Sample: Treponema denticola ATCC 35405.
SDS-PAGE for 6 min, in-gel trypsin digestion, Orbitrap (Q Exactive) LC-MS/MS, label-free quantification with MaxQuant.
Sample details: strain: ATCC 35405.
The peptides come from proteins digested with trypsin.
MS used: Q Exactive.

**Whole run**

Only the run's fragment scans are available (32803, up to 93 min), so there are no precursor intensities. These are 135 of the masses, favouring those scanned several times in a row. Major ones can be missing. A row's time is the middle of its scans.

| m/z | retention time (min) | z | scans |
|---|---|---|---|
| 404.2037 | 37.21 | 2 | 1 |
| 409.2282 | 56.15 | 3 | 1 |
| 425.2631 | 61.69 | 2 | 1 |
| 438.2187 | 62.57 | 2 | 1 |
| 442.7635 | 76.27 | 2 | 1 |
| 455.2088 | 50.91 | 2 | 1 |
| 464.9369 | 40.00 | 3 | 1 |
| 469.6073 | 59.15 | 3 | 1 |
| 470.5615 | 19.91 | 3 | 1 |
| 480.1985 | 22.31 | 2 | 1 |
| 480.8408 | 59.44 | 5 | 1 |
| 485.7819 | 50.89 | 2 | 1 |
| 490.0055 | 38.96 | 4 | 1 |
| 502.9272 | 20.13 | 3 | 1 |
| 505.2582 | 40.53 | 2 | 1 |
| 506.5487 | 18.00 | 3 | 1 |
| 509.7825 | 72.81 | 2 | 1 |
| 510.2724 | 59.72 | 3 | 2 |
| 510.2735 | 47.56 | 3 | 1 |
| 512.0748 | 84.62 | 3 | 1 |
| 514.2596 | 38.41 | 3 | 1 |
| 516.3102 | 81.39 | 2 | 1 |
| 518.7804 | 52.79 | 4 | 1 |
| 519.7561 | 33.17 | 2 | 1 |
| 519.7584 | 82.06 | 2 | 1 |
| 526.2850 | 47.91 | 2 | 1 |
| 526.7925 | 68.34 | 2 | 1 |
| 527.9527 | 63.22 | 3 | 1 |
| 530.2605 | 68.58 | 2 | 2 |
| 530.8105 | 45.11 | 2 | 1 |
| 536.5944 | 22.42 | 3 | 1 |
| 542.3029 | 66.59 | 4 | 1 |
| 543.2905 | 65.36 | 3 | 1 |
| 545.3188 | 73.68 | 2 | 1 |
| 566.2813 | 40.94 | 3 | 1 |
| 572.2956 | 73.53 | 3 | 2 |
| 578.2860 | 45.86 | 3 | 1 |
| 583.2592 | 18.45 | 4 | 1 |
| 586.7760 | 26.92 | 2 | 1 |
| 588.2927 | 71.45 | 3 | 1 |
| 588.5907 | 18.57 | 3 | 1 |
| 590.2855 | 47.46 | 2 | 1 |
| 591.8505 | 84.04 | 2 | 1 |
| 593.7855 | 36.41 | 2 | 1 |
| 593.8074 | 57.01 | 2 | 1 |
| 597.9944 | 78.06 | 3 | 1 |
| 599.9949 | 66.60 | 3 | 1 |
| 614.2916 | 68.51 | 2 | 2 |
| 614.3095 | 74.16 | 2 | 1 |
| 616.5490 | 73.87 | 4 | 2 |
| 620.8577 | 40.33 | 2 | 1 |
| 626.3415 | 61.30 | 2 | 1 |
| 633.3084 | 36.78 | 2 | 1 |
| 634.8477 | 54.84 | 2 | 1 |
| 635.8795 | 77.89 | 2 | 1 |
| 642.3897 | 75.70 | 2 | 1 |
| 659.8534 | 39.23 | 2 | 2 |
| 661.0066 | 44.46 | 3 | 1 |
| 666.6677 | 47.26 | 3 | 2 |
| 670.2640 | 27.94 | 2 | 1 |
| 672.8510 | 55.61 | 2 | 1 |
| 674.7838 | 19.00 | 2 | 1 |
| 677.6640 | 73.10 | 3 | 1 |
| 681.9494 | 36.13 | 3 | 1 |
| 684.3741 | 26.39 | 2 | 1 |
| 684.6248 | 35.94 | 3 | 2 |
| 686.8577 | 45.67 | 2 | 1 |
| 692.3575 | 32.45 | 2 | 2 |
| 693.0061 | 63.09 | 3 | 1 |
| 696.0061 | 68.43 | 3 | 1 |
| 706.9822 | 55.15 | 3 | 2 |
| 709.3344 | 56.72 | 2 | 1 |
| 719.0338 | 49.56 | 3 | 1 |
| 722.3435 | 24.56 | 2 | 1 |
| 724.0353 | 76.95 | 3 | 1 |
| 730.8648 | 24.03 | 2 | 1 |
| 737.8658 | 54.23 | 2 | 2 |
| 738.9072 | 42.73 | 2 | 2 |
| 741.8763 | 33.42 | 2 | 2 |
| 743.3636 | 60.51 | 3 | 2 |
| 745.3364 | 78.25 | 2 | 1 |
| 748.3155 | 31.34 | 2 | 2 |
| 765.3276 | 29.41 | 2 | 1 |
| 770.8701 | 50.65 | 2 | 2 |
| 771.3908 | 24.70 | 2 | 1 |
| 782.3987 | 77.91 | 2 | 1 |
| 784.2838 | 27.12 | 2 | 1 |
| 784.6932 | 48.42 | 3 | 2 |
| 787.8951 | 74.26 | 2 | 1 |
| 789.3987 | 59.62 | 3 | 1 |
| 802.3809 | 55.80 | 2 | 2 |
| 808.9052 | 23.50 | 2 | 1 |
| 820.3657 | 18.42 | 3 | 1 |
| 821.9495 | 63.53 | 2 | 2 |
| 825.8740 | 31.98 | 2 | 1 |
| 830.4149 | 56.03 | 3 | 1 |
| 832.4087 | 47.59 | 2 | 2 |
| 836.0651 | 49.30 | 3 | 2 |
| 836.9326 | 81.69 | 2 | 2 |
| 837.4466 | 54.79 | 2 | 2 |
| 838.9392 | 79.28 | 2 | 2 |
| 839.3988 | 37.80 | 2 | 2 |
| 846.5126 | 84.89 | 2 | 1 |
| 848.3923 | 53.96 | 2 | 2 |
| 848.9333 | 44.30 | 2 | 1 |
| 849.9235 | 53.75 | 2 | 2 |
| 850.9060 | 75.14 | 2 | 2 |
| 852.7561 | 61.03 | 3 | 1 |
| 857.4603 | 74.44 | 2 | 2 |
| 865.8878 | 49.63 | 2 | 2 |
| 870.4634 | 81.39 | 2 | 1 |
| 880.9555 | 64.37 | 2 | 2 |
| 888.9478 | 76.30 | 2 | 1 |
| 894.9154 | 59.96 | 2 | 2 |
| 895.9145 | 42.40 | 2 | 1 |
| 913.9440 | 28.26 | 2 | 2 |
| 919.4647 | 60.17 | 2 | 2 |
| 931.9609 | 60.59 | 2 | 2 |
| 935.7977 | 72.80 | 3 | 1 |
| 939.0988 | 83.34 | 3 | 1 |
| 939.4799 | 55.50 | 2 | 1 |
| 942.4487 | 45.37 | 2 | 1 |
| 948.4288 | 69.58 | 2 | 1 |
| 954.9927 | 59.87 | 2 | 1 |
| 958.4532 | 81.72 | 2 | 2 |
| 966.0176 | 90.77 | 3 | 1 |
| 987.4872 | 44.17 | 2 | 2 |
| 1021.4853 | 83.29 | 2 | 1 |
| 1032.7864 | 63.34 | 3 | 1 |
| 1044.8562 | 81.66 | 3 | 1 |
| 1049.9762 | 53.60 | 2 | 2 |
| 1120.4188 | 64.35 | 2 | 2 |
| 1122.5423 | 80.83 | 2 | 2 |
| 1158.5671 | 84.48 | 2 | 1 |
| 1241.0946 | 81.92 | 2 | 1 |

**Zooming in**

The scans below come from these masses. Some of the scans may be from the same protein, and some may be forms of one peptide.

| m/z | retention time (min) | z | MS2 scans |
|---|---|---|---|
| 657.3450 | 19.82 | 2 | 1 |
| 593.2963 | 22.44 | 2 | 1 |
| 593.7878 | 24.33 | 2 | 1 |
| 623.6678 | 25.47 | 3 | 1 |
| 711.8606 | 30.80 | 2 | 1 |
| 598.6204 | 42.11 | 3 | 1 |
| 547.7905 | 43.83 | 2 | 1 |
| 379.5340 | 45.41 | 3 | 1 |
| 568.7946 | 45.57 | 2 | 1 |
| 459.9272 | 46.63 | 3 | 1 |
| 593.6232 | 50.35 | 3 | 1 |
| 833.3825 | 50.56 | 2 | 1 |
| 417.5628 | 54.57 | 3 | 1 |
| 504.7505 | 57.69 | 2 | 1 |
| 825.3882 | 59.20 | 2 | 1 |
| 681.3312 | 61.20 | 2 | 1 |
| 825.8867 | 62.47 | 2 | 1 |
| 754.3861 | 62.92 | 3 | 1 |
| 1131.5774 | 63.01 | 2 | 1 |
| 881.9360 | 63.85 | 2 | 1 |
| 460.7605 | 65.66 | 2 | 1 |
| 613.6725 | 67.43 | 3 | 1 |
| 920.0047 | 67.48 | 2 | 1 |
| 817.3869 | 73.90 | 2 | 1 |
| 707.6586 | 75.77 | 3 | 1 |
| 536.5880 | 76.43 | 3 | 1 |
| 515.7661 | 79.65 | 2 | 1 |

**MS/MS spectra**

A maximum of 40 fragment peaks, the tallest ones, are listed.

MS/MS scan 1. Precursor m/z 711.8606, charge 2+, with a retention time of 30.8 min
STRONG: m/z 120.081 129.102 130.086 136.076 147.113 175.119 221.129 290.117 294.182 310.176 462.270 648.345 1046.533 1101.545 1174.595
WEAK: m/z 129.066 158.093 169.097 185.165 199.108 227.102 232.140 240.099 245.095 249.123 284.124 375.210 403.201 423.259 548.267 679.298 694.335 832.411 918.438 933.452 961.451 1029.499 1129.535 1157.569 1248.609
Sequence: TFQGQNREPAFK
Chance of being right: 0.99
Protein: Uncharacterized protein (TDE_2305, Q73KB4)
Identified fragments: 221.129 (a2); 129.102 (y1-H2O); 147.113 (y1); 120.081 (imm. F); 1046.533 (y9); 130.086 (y1-NH3); 294.182 (y2); 1174.595 (y10); 462.270 (y4); 1101.545 (a10); 1129.535 (b10); 1157.569 (y10-NH3); 933.452 (a8); 249.123 (b2); 961.451 (b8); 832.411 (b7); 1029.499 (y9-NH3); 169.097 (internal-PA); 227.102 (internal-EP); 199.108 (internal-EP-CO)

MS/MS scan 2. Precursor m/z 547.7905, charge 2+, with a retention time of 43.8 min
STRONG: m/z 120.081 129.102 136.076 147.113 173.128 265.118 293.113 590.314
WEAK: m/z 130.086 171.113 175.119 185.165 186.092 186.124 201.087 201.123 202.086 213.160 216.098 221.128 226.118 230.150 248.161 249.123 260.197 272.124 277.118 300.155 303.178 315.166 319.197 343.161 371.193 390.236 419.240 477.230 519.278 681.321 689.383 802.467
Sequence: YELVAEAATK
Chance of being right: 0.99
Protein: Lipoprotein (TDE_1190, Q73NG3)
Identified fragments: 136.076 (imm. Y); 265.118 (a2); 293.113 (b2); 129.102 (y1-H2O); 147.113 (y1); 590.314 (y6); 248.161 (y2); 272.124 (internal-AEA); 390.236 (y4); 130.086 (y1-NH3); 689.383 (y7); 319.197 (y3); 802.467 (y8); 185.165 (internal-LV-CO); 343.161 (internal-AEAA); 201.087 (internal-AE); 519.278 (y5); 171.113 (internal-VA); 230.150 (y2-H2O); 213.160 (internal-LV); 300.155 (internal-VAE); 371.193 (internal-VAEA)

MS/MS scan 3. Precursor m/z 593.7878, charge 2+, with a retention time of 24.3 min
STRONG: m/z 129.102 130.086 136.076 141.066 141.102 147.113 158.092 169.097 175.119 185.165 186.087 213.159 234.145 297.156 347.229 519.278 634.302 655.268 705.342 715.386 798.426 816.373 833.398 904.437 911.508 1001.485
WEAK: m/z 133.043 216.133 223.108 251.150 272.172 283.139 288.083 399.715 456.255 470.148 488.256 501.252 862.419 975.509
Sequence: NAPAQAN[Deamidated]GDLSK
Chance of being right: 0.99
Protein: Lipoprotein (TDE_1190, Q73NG3)
Identified fragments: 129.102 (y1-H2O); 158.092 (a2); 141.102 (internal-AP-CO); 904.437 (y9); 705.342 (y7); 169.097 (internal-AP); 519.278 (y5); 234.145 (y2); 147.113 (y1); 297.156 (internal-PAQ); 347.229 (y3); 1001.485 (y10); 130.086 (y1-NH3); 816.373 (y8-NH3); 833.398 (y8); 186.087 (b2); 634.302 (y6); 501.252 (y10++); 283.139 (b3); 288.083 (internal-N[Deamidated]GD); 216.133 (y2-H2O)

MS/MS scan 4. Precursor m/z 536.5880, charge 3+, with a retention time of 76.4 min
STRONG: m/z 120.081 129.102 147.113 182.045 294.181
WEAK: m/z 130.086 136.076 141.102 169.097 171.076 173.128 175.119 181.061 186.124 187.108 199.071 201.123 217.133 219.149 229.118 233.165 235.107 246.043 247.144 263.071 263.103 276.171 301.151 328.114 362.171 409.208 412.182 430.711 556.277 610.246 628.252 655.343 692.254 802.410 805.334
Sequence: DM[Oxidation]EGKDLFVFDFK isolated at M+1
Chance of being right: 0.99
Protein: Lipoprotein (TDE_1190, Q73NG3)
Identified fragments: 120.081 (imm. F); 129.102 (y1-H2O); 294.181 (y2); 147.113 (y1); 556.277 (y4); 130.086 (y1-NH3); 186.124 (internal-GK); 219.149 (internal-FV-CO); 409.208 (y3); 362.171 (internal-VFD); 655.343 (y5); 263.103 (internal-FD); 199.071 (b2-CH4SO); 263.071 (b2); 692.254 (b6); 247.144 (internal-FV); 235.107 (internal-FD-CO); 201.123 (internal-DL-CO); 276.171 (y2-H2O); 229.118 (internal-DL); 301.151 (internal-GKD); 805.334 (b7); 802.410 (y6); 328.114 (b3-CH4SO)

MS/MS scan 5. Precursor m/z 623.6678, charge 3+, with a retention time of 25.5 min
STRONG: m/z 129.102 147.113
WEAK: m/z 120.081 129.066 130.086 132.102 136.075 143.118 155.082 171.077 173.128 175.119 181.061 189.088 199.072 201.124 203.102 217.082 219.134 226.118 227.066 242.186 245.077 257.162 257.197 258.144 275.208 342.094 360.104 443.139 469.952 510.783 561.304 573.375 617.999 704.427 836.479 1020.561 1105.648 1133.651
Sequence: EDDTPQKRPLDGQIKK isolated at M+1
Chance of being right: 0.90
Protein: Uncharacterized protein (TDE_2305, Q73KB4)
Identified fragments: 129.102 (y1-H2O); 147.113 (y1); 130.086 (y1-NH3); 704.427 (y12++); 217.082 (a2); 275.208 (y2); 227.066 (b2-H2O); 342.094 (b3-H2O); 443.139 (b4-H2O); 245.077 (b2); 257.197 (y2-H2O); 573.375 (y5); 360.104 (b3)

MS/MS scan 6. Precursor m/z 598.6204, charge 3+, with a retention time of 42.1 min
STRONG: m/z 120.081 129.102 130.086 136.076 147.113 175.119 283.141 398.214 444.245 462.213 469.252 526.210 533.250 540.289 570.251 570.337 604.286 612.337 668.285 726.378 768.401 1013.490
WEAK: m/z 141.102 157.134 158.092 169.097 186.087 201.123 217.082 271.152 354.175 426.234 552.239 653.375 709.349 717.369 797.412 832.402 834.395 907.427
Sequence: KSDLPANATDLAAGM[Oxidation]M[Oxidation]R
Chance of being right: 0.99
Protein: Lipoprotein (TDE_1190, Q73NG3)
Identified fragments: 533.250 (y5-CH4SO); 604.286 (y6-CH4SO); 462.213 (y4-CH4SO); 1013.490 (b10); 175.119 (y1); 283.141 (internal-PAN); 444.245 (b4); 526.210 (y4); 726.378 (b7); 668.285 (y6); 570.251 (internal-PANATD); 612.337 (b6); 717.369 (y7-CH4SO); 832.402 (y8-CH4SO); 709.349 (b7-NH3); 797.412 (b8); 158.092 (y1-NH3); 354.175 (internal-PANA); 426.234 (b4-H2O); 271.152 (b5++)

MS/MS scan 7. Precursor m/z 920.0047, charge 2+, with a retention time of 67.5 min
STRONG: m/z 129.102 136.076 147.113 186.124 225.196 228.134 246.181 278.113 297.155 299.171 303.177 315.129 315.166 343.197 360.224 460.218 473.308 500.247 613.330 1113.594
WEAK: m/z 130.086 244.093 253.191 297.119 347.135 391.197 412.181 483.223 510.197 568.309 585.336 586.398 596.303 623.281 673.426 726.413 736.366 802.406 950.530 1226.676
Sequence: GKENALIYNYSIINVK
Chance of being right: 0.99
Protein: Lipoprotein (TDE_1190, Q73NG3)
Identified fragments: 129.102 (y1-H2O); 186.124 (b2); 360.224 (y3); 473.308 (y4); 315.129 (internal-ENA); 278.113 (internal-YN); 147.113 (y1); 297.155 (b3-H2O); 136.076 (imm. Y); 315.166 (b3); 246.181 (y2); 228.134 (internal-IN); 1113.594 (y9); 613.330 (b6); 343.197 (y3-NH3); 500.247 (b5); 299.171 (internal-NAL); 297.119 (internal-ENA-H2O); 483.223 (b5-NH3); 596.303 (b6-NH3); 130.086 (y1-NH3); 673.426 (y6); 726.413 (b7); 412.181 (b4-NH3); 1226.676 (y10); 244.093 (internal-EN); 391.197 (internal-IYN); 950.530 (y8); 585.336 (a6)

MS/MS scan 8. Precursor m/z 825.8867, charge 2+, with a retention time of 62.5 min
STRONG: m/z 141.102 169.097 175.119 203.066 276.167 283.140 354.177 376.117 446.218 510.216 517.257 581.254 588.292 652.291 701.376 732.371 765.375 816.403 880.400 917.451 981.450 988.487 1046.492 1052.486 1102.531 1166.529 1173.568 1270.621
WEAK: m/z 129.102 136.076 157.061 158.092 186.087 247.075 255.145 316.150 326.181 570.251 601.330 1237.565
Sequence: SDLPANATDLAAGMM[Oxidation]R isolated at M+1
Chance of being right: 0.50
Other candidates: SDLPANATDLAAGM[Oxidation]MR isolated at M+1 (0.50)
Positional isomers that this scan does not fully resolve.
Protein: Lipoprotein (TDE_1190, Q73NG3)
Identified fragments for the first candidate: 283.140 (internal-PAN); 917.451 (y9-CH4SO); 701.376 (y7-CH4SO); 1102.531 (y11-CH4SO); 588.292 (y6-CH4SO); 1270.621 (y13-CH4SO); 988.487 (y10-CH4SO); 816.403 (y8-CH4SO); 354.177 (internal-PANA); 517.257 (y5-CH4SO); 652.291 (y6); 1173.568 (y12-CH4SO); 175.119 (y1); 981.450 (y9); 581.254 (y5); 765.375 (y7); 203.066 (b2); 446.218 (y4-CH4SO); 510.216 (y4); 880.400 (y8); 1166.529 (y11); 1052.486 (y10); 570.251 (internal-PANATD); 316.150 (b3); 158.092 (y1-NH3); 1237.565 (y12)

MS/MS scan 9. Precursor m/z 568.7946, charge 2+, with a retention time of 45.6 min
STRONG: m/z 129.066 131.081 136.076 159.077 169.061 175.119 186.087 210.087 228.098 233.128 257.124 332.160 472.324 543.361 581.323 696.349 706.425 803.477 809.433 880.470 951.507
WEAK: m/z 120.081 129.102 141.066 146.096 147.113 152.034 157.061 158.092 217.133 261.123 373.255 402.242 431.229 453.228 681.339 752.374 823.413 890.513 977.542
Sequence: GQAALDMFRK
Chance of being right: 0.90
Protein: Lipoprotein (TDE_1190, Q73NG3)
Identified fragments: 186.087 (b2); 581.323 (y4); 169.061 (b2-NH3); 257.124 (b3); 951.507 (y8); 696.349 (y5); 880.470 (y7); 809.433 (y6); 129.102 (y1-H2O); 120.081 (imm. F); 147.113 (y1); 158.092 (a2)
Probably co-isolated: ASSSPYAVVVR (2+), giving 159.077 (b2); 175.119 (y1); 373.255 (y3); 472.324 (y4); 543.361 (y5); 706.425 (y6); 803.477 (y7); 890.513 (y8); 977.542 (y9)

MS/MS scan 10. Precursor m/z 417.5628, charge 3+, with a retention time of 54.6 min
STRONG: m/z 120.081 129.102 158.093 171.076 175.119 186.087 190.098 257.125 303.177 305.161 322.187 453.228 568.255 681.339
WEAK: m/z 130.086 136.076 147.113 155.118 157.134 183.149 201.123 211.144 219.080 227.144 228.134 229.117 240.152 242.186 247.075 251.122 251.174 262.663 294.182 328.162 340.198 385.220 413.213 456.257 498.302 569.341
Sequence: LKGQAALDMFR isolated at M+1
Chance of being right: 0.99
Protein: Lipoprotein (TDE_1190, Q73NG3)
Identified fragments: 175.119 (y1); 568.255 (y4); 453.228 (y3); 120.081 (imm. F); 681.339 (y5); 305.161 (y2-NH3); 322.187 (y2); 158.093 (y1-NH3); 186.087 (internal-GQ); 257.125 (internal-GQA); 498.302 (b5); 219.080 (internal-DM-CO); 247.075 (internal-DM); 328.162 (internal-GQAA); 201.123 (internal-LD-CO); 229.117 (internal-LD); 569.341 (b6); 385.220 (internal-KGQA); 242.186 (b2)

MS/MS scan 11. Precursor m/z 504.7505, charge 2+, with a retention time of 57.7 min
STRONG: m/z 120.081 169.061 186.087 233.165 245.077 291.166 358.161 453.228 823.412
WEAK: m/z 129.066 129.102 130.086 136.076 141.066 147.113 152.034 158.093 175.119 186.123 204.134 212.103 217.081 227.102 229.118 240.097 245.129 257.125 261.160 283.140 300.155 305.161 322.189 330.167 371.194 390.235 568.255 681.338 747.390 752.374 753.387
Relative to scan 9, the neutral mass is about 128.09 Da lighter. Recurring here: scan 9's b2 and b3. Shifted by that mass: that scan's y4 to 453.228 (y3 here), y5 to 568.255 (y4 here), y6 to 681.338 (y5 here), y7 to 752.374 (y6 here), y8 to 823.412 (y7 here).
Sequence: GQAALDMFR
Chance of being right: 0.99
Protein: Lipoprotein (TDE_1190, Q73NG3)
Identified fragments: 120.081 (imm. F); 186.087 (b2); 453.228 (y3); 823.412 (y7); 169.061 (b2-NH3); 175.119 (y1); 752.374 (y6); 568.255 (y4); 681.338 (y5); 257.125 (b3); 305.161 (y2-NH3); 158.093 (a2); 229.118 (internal-LD); 300.155 (internal-ALD); 371.194 (internal-AALD); 240.097 (b3-NH3); 322.189 (y2)

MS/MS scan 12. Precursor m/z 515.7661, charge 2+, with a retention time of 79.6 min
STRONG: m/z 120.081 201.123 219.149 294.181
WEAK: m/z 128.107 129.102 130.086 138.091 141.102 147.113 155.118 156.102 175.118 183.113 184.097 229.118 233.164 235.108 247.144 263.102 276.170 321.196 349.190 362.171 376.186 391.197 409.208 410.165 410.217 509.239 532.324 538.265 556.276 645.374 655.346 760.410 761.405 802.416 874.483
Sequence: DLFVFDFK
Chance of being right: 0.99
Protein: Lipoprotein (TDE_1190, Q73NG3)
Identified fragments: 201.123 (a2); 120.081 (imm. F); 294.181 (y2); 219.149 (internal-FV-CO); 229.118 (b2); 129.102 (y1-H2O); 247.144 (internal-FV); 147.113 (y1); 556.276 (y4); 409.208 (y3); 362.171 (internal-VFD); 263.102 (internal-FD); 130.086 (y1-NH3); 655.346 (y5); 235.108 (internal-FD-CO); 802.416 (y6); 509.239 (internal-FVFD); 276.170 (y2-H2O); 376.186 (b3); 538.265 (y4-H2O); 391.197 (y3-H2O)

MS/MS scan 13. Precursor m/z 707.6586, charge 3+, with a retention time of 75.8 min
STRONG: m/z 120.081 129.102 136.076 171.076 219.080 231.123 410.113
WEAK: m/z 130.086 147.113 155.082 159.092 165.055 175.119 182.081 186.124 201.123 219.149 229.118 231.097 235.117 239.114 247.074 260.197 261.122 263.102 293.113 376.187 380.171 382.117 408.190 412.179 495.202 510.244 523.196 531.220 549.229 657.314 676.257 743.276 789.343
Sequence: DMEGKDLFVFDFKHTEY
Chance of being right: 0.90
Protein: Lipoprotein (TDE_1190, Q73NG3)
Identified fragments: 120.081 (imm. F); 136.076 (imm. Y); 219.080 (a2); 239.114 (internal-HT); 549.229 (y4); 531.220 (y4-H2O); 676.257 (b6); 789.343 (b7); 247.074 (b2); 186.124 (internal-GK); 201.123 (internal-DL-CO); 182.081 (y1); 376.187 (internal-DLF); 231.097 (internal-TE); 293.113 (y2-H2O); 229.118 (internal-DL); 263.102 (internal-FD)

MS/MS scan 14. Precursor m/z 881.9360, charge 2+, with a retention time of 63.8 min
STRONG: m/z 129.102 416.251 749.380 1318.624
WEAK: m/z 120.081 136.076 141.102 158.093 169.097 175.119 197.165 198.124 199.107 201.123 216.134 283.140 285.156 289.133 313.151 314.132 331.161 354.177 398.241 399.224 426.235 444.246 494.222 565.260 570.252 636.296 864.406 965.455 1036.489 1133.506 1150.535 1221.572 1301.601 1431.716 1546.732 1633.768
Sequence: KSDLPANATDLAAGMMR isolated at M+1
Chance of being right: 0.99
Protein: Lipoprotein (TDE_1190, Q73NG3)
Identified fragments: 1318.624 (y13); 749.380 (y7); 416.251 (a4); 331.161 (b3); 965.455 (y9); 1036.489 (y10); 444.246 (b4); 1150.535 (y11); 1221.572 (y12); 175.119 (y1); 283.140 (internal-PAN); 313.151 (b3-H2O); 864.406 (y8); 636.296 (y6); 198.124 (b2-H2O); 565.260 (y5); 1633.768 (y16); 494.222 (y4); 1431.716 (y14); 1301.601 (y13-NH3); 426.235 (b4-H2O); 199.107 (b2-NH3); 216.134 (b2); 354.177 (internal-PANA); 169.097 (internal-PA); 314.132 (b3-NH3); 141.102 (internal-PA-CO); 570.252 (internal-PANATD); 1546.732 (y15); 289.133 (y2-NH3); 1133.506 (y11-NH3); 158.093 (y1-NH3)

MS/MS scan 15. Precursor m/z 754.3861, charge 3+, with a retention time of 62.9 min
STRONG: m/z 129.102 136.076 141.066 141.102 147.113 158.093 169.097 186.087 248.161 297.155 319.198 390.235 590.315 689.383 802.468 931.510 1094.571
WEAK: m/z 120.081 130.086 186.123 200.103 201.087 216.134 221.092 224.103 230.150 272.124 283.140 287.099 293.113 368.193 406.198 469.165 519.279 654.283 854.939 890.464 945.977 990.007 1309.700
Relative to scan 2, the neutral mass is about 1166.57 Da heavier. The peaks in common include that scan's y1, y2, y3, y4, y5, y6, y7 and y8.
Sequence: NAPAQANGDLSKYELVAEAATK
Chance of being right: 0.99
Protein: Lipoprotein (TDE_1190, Q73NG3)
Identified fragments: 158.093 (a2); 129.102 (y1-H2O); 297.155 (internal-PAQ); 141.102 (internal-AP-CO); 590.315 (y6); 136.076 (imm. Y); 248.161 (y2); 169.097 (internal-AP); 390.235 (y4); 186.087 (b2); 147.113 (y1); 1094.571 (y10); 689.383 (y7); 802.468 (y8); 319.198 (y3); 931.510 (y9); 216.134 (internal-SK); 200.103 (internal-AQ); 368.193 (internal-APAQ); 519.279 (y5); 130.086 (y1-NH3); 283.140 (b3); 293.113 (internal-YE); 272.124 (internal-AEA); 890.464 (y17++); 201.087 (internal-AE); 230.150 (y2-H2O); 1309.700 (y12); 945.977 (y18-NH3++); 406.198 (internal-YEL); 990.007 (y19++); 287.099 (internal-NGD); 854.939 (y16++)

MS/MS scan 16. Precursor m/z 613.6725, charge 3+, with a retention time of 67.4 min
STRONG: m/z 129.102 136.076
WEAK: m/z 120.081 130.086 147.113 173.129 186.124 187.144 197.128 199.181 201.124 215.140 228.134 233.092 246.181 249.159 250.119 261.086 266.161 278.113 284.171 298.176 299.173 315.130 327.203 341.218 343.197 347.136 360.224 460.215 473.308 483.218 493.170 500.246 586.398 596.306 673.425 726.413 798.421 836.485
Same neutral mass as scan 7, in a different charge state and at about the same time. Recurring here: that scan's b2, b5, b7, y1, y2, y3, y4 and y6.
Sequence: GKENALIYNYSIINVK
Chance of being right: 0.99
Protein: Lipoprotein (TDE_1190, Q73NG3)
Identified fragments: 136.076 (imm. Y); 129.102 (y1-H2O); 473.308 (y4); 360.224 (y3); 673.425 (y6); 278.113 (internal-YN); 228.134 (internal-IN); 186.124 (b2); 147.113 (y1); 726.413 (b7); 343.197 (y3-NH3); 246.181 (y2); 586.398 (y5); 596.306 (b6-NH3); 315.130 (internal-ENA); 500.246 (b5); 201.124 (internal-SI); 173.129 (internal-SI-CO); 130.086 (y1-NH3); 250.119 (internal-YN-CO); 341.218 (internal-IIN); 836.485 (y7); 299.173 (internal-NAL); 327.203 (internal-INV); 483.218 (b5-NH3)

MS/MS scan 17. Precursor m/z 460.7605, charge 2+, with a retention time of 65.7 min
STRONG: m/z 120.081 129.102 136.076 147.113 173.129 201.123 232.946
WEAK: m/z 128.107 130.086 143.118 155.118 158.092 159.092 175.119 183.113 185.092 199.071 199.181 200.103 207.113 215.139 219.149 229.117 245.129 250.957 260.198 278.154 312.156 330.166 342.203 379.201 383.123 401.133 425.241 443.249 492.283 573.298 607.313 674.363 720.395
Sequence: SLIDITMK
Chance of being right: 0.95
Protein: HicB-like antitoxin of toxin-antitoxin system domain-containing protein (TDE_2413, Q73JK5)
Identified fragments: 173.129 (a2); 129.102 (y1-H2O); 147.113 (y1); 201.123 (b2); 130.086 (y1-NH3); 379.201 (y3); 278.154 (y2); 607.313 (y5); 720.395 (y6); 229.117 (internal-ID); 330.166 (internal-DIT); 492.283 (y4); 312.156 (internal-DIT-H2O); 215.139 (internal-IT); 342.203 (internal-LID); 183.113 (b2-H2O); 443.249 (internal-IDIT)

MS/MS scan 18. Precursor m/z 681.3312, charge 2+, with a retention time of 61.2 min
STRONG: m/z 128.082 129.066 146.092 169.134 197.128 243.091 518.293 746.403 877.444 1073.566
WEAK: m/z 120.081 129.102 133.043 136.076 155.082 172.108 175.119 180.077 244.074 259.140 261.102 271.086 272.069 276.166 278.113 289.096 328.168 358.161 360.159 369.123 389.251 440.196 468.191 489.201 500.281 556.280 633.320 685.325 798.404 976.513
Sequence: QC[Carbamidomethyl]PVMLDEITR
Chance of being right: 0.99
Protein: Lipoprotein (TDE_1190, Q73NG3)
Identified fragments: 1073.566 (y9); 169.134 (internal-PV-CO); 877.444 (y7); 518.293 (y4); 746.403 (y6); 197.128 (internal-PV); 289.096 (b2); 633.320 (y5); 271.086 (b2-H2O); 175.119 (y1); 976.513 (y8); 272.069 (b2-NH3); 389.251 (y3); 328.168 (internal-PVM); 261.102 (a2); 259.140 (y2-NH3); 685.325 (internal-PVMLDE); 133.043 (imm. C(cam)); 468.191 (b4-NH3); 556.280 (internal-PVMLD); 358.161 (internal-LDE); 369.123 (b3-NH3); 276.166 (y2); 489.201 (internal-MLDE); 500.281 (y4-H2O); 360.159 (internal-MLD)

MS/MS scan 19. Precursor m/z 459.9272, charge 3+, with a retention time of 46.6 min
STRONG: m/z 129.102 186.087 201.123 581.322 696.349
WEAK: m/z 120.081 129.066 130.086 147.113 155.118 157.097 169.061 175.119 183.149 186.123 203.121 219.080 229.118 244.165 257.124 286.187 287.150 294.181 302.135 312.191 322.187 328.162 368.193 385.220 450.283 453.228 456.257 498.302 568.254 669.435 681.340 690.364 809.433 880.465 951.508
Compared with scan 9, this peptide measures about 241.19 Da heavier. Recurring here: scan 9's y1, y4, y5, y6, y7 and y8. Moved by the same mass: that scan's b3 to 498.302 (b5 here).
Sequence: LKGQAALDMFRK
Chance of being right: 0.99
Protein: Lipoprotein (TDE_1190, Q73NG3)
Identified fragments: 129.102 (y1-H2O); 696.349 (y5); 581.322 (y4); 257.124 (internal-GQA); 809.433 (y6); 450.283 (y3); 951.508 (y8); 147.113 (y1); 880.465 (y7); 120.081 (imm. F); 130.086 (y1-NH3); 328.162 (internal-GQAA); 286.187 (y2-NH3); 498.302 (b5); 385.220 (internal-KGQA)

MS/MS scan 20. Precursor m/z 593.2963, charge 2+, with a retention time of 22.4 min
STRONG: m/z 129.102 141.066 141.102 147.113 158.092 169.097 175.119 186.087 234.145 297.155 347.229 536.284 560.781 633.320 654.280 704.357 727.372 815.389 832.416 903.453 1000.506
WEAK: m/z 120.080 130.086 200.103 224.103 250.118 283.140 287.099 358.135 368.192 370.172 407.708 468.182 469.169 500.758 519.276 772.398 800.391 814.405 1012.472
Compared with scan 3, the neutral mass is about 0.98 Da lighter. Recurring here: scan 3's b2, b3, y1, y2, y3 and y5. Moved by the same mass: scan 3's y6 to 633.320, y7 to 704.357, y8 to 832.416, y9 to 903.453, y10 to 1000.506.
Sequence: NAPAQANGDLSK
Chance of being right: 0.99
Protein: Lipoprotein (TDE_1190, Q73NG3)
Identified fragments: 158.092 (a2); 141.102 (internal-AP-CO); 169.097 (internal-AP); 704.357 (y7); 903.453 (y9); 297.155 (internal-PAQ); 234.145 (y2); 347.229 (y3); 815.389 (y8-NH3); 129.102 (y1-H2O); 633.320 (y6); 147.113 (y1); 1000.506 (y10); 832.416 (y8); 186.087 (b2); 519.276 (y5); 500.758 (y10++); 130.086 (y1-NH3); 283.140 (b3); 368.192 (internal-APAQ); 200.103 (internal-AQ); 814.405 (y8-H2O); 407.708 (y8-H2O++); 287.099 (internal-NGD); 358.135 (internal-ANGD)

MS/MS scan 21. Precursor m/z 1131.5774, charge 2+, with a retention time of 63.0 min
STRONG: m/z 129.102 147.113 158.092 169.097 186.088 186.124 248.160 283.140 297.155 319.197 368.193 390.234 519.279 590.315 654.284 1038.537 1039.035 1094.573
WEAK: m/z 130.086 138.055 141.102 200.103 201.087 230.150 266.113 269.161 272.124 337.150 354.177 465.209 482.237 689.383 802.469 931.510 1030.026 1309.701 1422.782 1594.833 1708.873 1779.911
Sequence: NAPAQANGDLSKYELVAEAATK isolated at M+1
Chance of being right: 0.99
Protein: Lipoprotein (TDE_1190, Q73NG3)
Identified fragments: 297.155 (internal-PAQ); 390.234 (y4); 590.315 (y6); 248.160 (y2); 283.140 (b3); 169.097 (internal-AP); 368.193 (internal-APAQ); 319.197 (y3); 1039.035 (y20++ iso1); 129.102 (y1-H2O); 158.092 (a2); 147.113 (y1); 186.088 (b2); 519.279 (y5); 1038.537 (y20++); 1094.573 (y10); 141.102 (internal-AP-CO); 482.237 (b5); 689.383 (y7); 1309.701 (y12); 802.469 (y8); 272.124 (internal-AEA); 465.209 (b5-NH3); 130.086 (y1-NH3); 931.510 (y9); 1779.911 (y17); 201.087 (internal-AE); 230.150 (y2-H2O); 354.177 (b4); 200.103 (internal-AQ); 1708.873 (y16); 1422.782 (y13); 1030.026 (y20-NH3++); 337.150 (b4-NH3); 1594.833 (y15); 266.113 (b3-NH3)

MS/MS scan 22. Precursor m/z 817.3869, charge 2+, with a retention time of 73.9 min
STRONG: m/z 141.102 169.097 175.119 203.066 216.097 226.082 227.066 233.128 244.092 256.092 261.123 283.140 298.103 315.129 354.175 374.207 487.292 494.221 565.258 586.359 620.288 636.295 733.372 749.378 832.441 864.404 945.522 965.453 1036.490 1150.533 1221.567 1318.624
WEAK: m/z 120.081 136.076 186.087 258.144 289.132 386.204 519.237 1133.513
Sequence: SDLPANATDLAAGMMR
Chance of being right: 0.99
Protein: Lipoprotein (TDE_1190, Q73NG3)
Identified fragments: 749.378 (y7); 965.453 (y9); 1150.533 (y11); 1318.624 (y13); 283.140 (internal-PAN); 1036.490 (y10); 169.097 (internal-PA); 864.404 (y8); 1221.567 (y12); 636.295 (y6); 141.102 (internal-PA-CO); 565.258 (y5); 494.221 (y4); 354.175 (internal-PANA); 175.119 (y1); 203.066 (b2); 186.087 (internal-AN); 1133.513 (y11-NH3); 289.132 (y2-NH3)
Probably co-isolated: NEAPYILVITDEQK (2+), giving 244.092 (b2); 315.129 (b3); 519.237 (y4); 620.288 (y5); 733.372 (y6); 832.441 (y7); 945.522 (y8)

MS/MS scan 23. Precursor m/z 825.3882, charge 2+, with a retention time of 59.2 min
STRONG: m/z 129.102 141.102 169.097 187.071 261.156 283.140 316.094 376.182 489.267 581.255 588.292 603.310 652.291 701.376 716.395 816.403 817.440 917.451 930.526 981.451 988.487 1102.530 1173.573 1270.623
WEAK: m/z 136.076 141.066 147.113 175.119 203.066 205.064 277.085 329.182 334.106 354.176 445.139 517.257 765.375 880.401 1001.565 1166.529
Sequence: SDLPANATDLAAGM[Oxidation]MR
Chance of being right: 0.50
Other candidates: SDLPANATDLAAGMM[Oxidation]R (0.40)
Positional isomers that this scan does not fully resolve.
Protein: Lipoprotein (TDE_1190, Q73NG3)
Identified fragments for the first candidate: 917.451 (y9-CH4SO); 701.376 (y7-CH4SO); 1270.623 (y13-CH4SO); 1102.530 (y11-CH4SO); 988.487 (y10-CH4SO); 588.292 (y6-CH4SO); 816.403 (y8-CH4SO); 652.291 (y6); 981.451 (y9); 1173.573 (y12-CH4SO); 581.255 (y5); 175.119 (y1); 765.375 (y7); 880.401 (y8); 517.257 (y5-CH4SO); 1166.529 (y11); 203.066 (b2)

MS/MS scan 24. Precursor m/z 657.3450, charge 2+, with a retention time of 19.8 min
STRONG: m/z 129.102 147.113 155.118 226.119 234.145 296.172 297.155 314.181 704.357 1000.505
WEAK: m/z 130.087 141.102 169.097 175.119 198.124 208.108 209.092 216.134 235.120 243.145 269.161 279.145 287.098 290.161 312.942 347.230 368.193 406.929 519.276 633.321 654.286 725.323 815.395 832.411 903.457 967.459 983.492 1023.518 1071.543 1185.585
Compared with scan 20, the neutral mass is about 128.10 Da heavier. Shared peaks include scan 20's y2, y3, y5, y6, y7, y8, y9 and y10. Moved by the same mass: that scan's b2 to 314.181 (b3 here).
Sequence: KNAPAQANGDLSK
Chance of being right: 0.99
Protein: Lipoprotein (TDE_1190, Q73NG3)
Identified fragments: 129.102 (y1-H2O); 1000.505 (y10); 297.155 (b3-NH3); 234.145 (y2); 226.119 (b2-NH3); 296.172 (b3-H2O); 704.357 (y7); 147.113 (y1); 314.181 (b3); 130.087 (y1-NH3); 1071.543 (y11); 633.321 (y6); 967.459 (b10); 347.230 (y3); 368.193 (internal-APAQ); 169.097 (internal-AP); 1185.585 (y12); 141.102 (internal-AP-CO); 216.134 (y2-H2O); 243.145 (b2); 519.276 (y5); 832.411 (y8); 815.395 (y8-NH3); 903.457 (y9); 287.098 (internal-NGD)

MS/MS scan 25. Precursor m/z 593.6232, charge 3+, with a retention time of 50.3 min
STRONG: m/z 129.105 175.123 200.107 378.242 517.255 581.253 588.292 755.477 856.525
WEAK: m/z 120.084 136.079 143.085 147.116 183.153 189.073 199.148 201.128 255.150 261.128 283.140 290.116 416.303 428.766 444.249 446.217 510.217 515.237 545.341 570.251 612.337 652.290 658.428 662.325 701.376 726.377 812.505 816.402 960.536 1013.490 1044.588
Sequence: KSDLPANATDLAAGMM[Oxidation]R isolated at M+1
Chance of being right: 0.45
Other candidates: KSDLPANATDLAAGM[Oxidation]MR isolated at M+1 (0.45)
Positional isomers that this scan does not fully resolve.
Protein: Lipoprotein (TDE_1190, Q73NG3)
Identified fragments for the first candidate: 517.255 (y5-CH4SO); 588.292 (y6-CH4SO); 581.253 (y5); 446.217 (y4-CH4SO); 1013.490 (b10); 510.217 (y4); 652.290 (y6); 444.249 (b4); 726.377 (b7); 816.402 (y8-CH4SO); 701.376 (y7-CH4SO); 612.337 (b6)

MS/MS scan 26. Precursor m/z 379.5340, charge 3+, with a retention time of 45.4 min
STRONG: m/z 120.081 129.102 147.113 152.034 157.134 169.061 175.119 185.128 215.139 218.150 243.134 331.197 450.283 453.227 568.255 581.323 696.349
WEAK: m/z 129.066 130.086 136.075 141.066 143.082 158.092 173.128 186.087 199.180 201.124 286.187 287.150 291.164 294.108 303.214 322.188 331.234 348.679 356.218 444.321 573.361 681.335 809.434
The same neutral mass as scan 9, in a different charge state and at about the same time. Recurring here: that scan's b2, y1, y4, y5 and y6.
Sequence: GQAALDMFRK
Chance of being right: 0.99
Protein: Lipoprotein (TDE_1190, Q73NG3)
Identified fragments: 696.349 (y5); 581.323 (y4); 120.081 (imm. F); 147.113 (y1); 129.102 (y1-H2O); 169.061 (b2-NH3); 450.283 (y3); 186.087 (b2); 130.086 (y1-NH3); 809.434 (y6); 348.679 (y5++); 158.092 (a2); 291.164 (y4++); 303.214 (y2); 286.187 (y2-NH3)

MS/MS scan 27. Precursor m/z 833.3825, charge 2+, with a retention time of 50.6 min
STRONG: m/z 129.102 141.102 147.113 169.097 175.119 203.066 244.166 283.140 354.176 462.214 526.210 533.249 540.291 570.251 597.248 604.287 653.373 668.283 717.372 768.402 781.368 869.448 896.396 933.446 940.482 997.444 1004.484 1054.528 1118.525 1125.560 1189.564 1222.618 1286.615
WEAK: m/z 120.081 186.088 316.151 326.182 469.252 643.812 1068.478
Against scan 22, this peptide measures about 31.99 Da heavier. Recurring here: scan 22's b2 and y1. Shifted by that mass: that scan's y4 to 526.210, y5 to 597.248, y6 to 668.283, y7 to 781.368, y8 to 896.396.
Sequence: SDLPANATDLAAGM[Oxidation]M[Oxidation]R
Chance of being right: 0.99
Protein: Lipoprotein (TDE_1190, Q73NG3)
Identified fragments: 933.446 (y9-CH4SO); 604.287 (y6-CH4SO); 717.372 (y7-CH4SO); 533.249 (y5-CH4SO); 1118.525 (y11-CH4SO); 668.283 (y6); 1004.484 (y10-CH4SO); 462.214 (y4-CH4SO); 597.248 (y5); 526.210 (y4); 1286.615 (y13-CH4SO); 175.119 (y1); 781.368 (y7); 997.444 (y9); 203.066 (b2); 1189.564 (y12-CH4SO); 896.396 (y8); 1068.478 (y10); 316.151 (b3)

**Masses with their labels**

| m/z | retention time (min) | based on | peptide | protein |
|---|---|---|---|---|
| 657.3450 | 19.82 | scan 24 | KNAPAQANGDLSK | Lipoprotein (Q73NG3) |
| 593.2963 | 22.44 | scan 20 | NAPAQANGDLSK | Lipoprotein (Q73NG3) |
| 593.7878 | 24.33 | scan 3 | NAPAQAN[Deamidated]GDLSK | Lipoprotein (Q73NG3) |
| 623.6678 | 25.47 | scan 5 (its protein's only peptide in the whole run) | EDDTPQKRPLDGQIKK isolated at M+1 | Uncharacterized protein (Q73KB4) (rests on one peptide) |
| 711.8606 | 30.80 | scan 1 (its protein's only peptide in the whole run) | TFQGQNREPAFK | Uncharacterized protein (Q73KB4) (rests on one peptide) |
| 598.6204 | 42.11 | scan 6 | KSDLPANATDLAAGM[Oxidation]M[Oxidation]R | Lipoprotein (Q73NG3) |
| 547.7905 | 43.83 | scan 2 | YELVAEAATK | Lipoprotein (Q73NG3) |
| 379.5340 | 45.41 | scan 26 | GQAALDMFRK | Lipoprotein (Q73NG3) |
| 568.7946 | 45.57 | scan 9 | GQAALDMFRK | Lipoprotein (Q73NG3) |
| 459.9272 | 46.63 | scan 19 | LKGQAALDMFRK | Lipoprotein (Q73NG3) |
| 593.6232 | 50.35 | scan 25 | KSDLPANATDLAAGMM[Oxidation]R isolated at M+1 (site uncertain) | Lipoprotein (Q73NG3) |
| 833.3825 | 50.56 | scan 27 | SDLPANATDLAAGM[Oxidation]M[Oxidation]R | Lipoprotein (Q73NG3) |
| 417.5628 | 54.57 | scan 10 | LKGQAALDMFR isolated at M+1 | Lipoprotein (Q73NG3) |
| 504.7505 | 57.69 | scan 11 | GQAALDMFR | Lipoprotein (Q73NG3) |
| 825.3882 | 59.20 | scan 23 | SDLPANATDLAAGM[Oxidation]MR (site uncertain) | Lipoprotein (Q73NG3) |
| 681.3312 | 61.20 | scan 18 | QC[Carbamidomethyl]PVMLDEITR | Lipoprotein (Q73NG3) |
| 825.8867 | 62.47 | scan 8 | SDLPANATDLAAGMM[Oxidation]R isolated at M+1 (site uncertain) | Lipoprotein (Q73NG3) |
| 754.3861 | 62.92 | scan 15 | NAPAQANGDLSKYELVAEAATK | Lipoprotein (Q73NG3) |
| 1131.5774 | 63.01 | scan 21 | NAPAQANGDLSKYELVAEAATK isolated at M+1 | Lipoprotein (Q73NG3) |
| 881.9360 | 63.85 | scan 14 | KSDLPANATDLAAGMMR isolated at M+1 | Lipoprotein (Q73NG3) |
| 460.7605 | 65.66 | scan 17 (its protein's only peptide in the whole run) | SLIDITMK | HicB-like antitoxin of toxin-antitoxin system domain-containing protein (Q73JK5) (rests on one peptide) |
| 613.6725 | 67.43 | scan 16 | GKENALIYNYSIINVK | Lipoprotein (Q73NG3) |
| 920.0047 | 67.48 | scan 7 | GKENALIYNYSIINVK | Lipoprotein (Q73NG3) |
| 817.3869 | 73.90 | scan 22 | SDLPANATDLAAGMMR | Lipoprotein (Q73NG3) |
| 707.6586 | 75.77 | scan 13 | DMEGKDLFVFDFKHTEY | Lipoprotein (Q73NG3) |
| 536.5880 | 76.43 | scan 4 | DM[Oxidation]EGKDLFVFDFK isolated at M+1 | Lipoprotein (Q73NG3) |
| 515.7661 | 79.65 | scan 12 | DLFVFDFK | Lipoprotein (Q73NG3) |

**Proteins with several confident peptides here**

- Scans 1 and 5: 2 peptides of Uncharacterized protein (TDE_2305, Q73KB4). These scans cover residues 18-33 and 36-47 of its 150 residues.
- Scans 2, 3, 4, 6, 7, 8, 9, 10, 11, 12, 13, 14, 15, 16, 18, 19, 20, 21, 22, 23, 24, 25, 26 and 27: 15 peptides of Lipoprotein (TDE_1190, Q73NG3). These scans cover residues 28-61, 69-101, 108-119 and 130-146 of its 146 residues.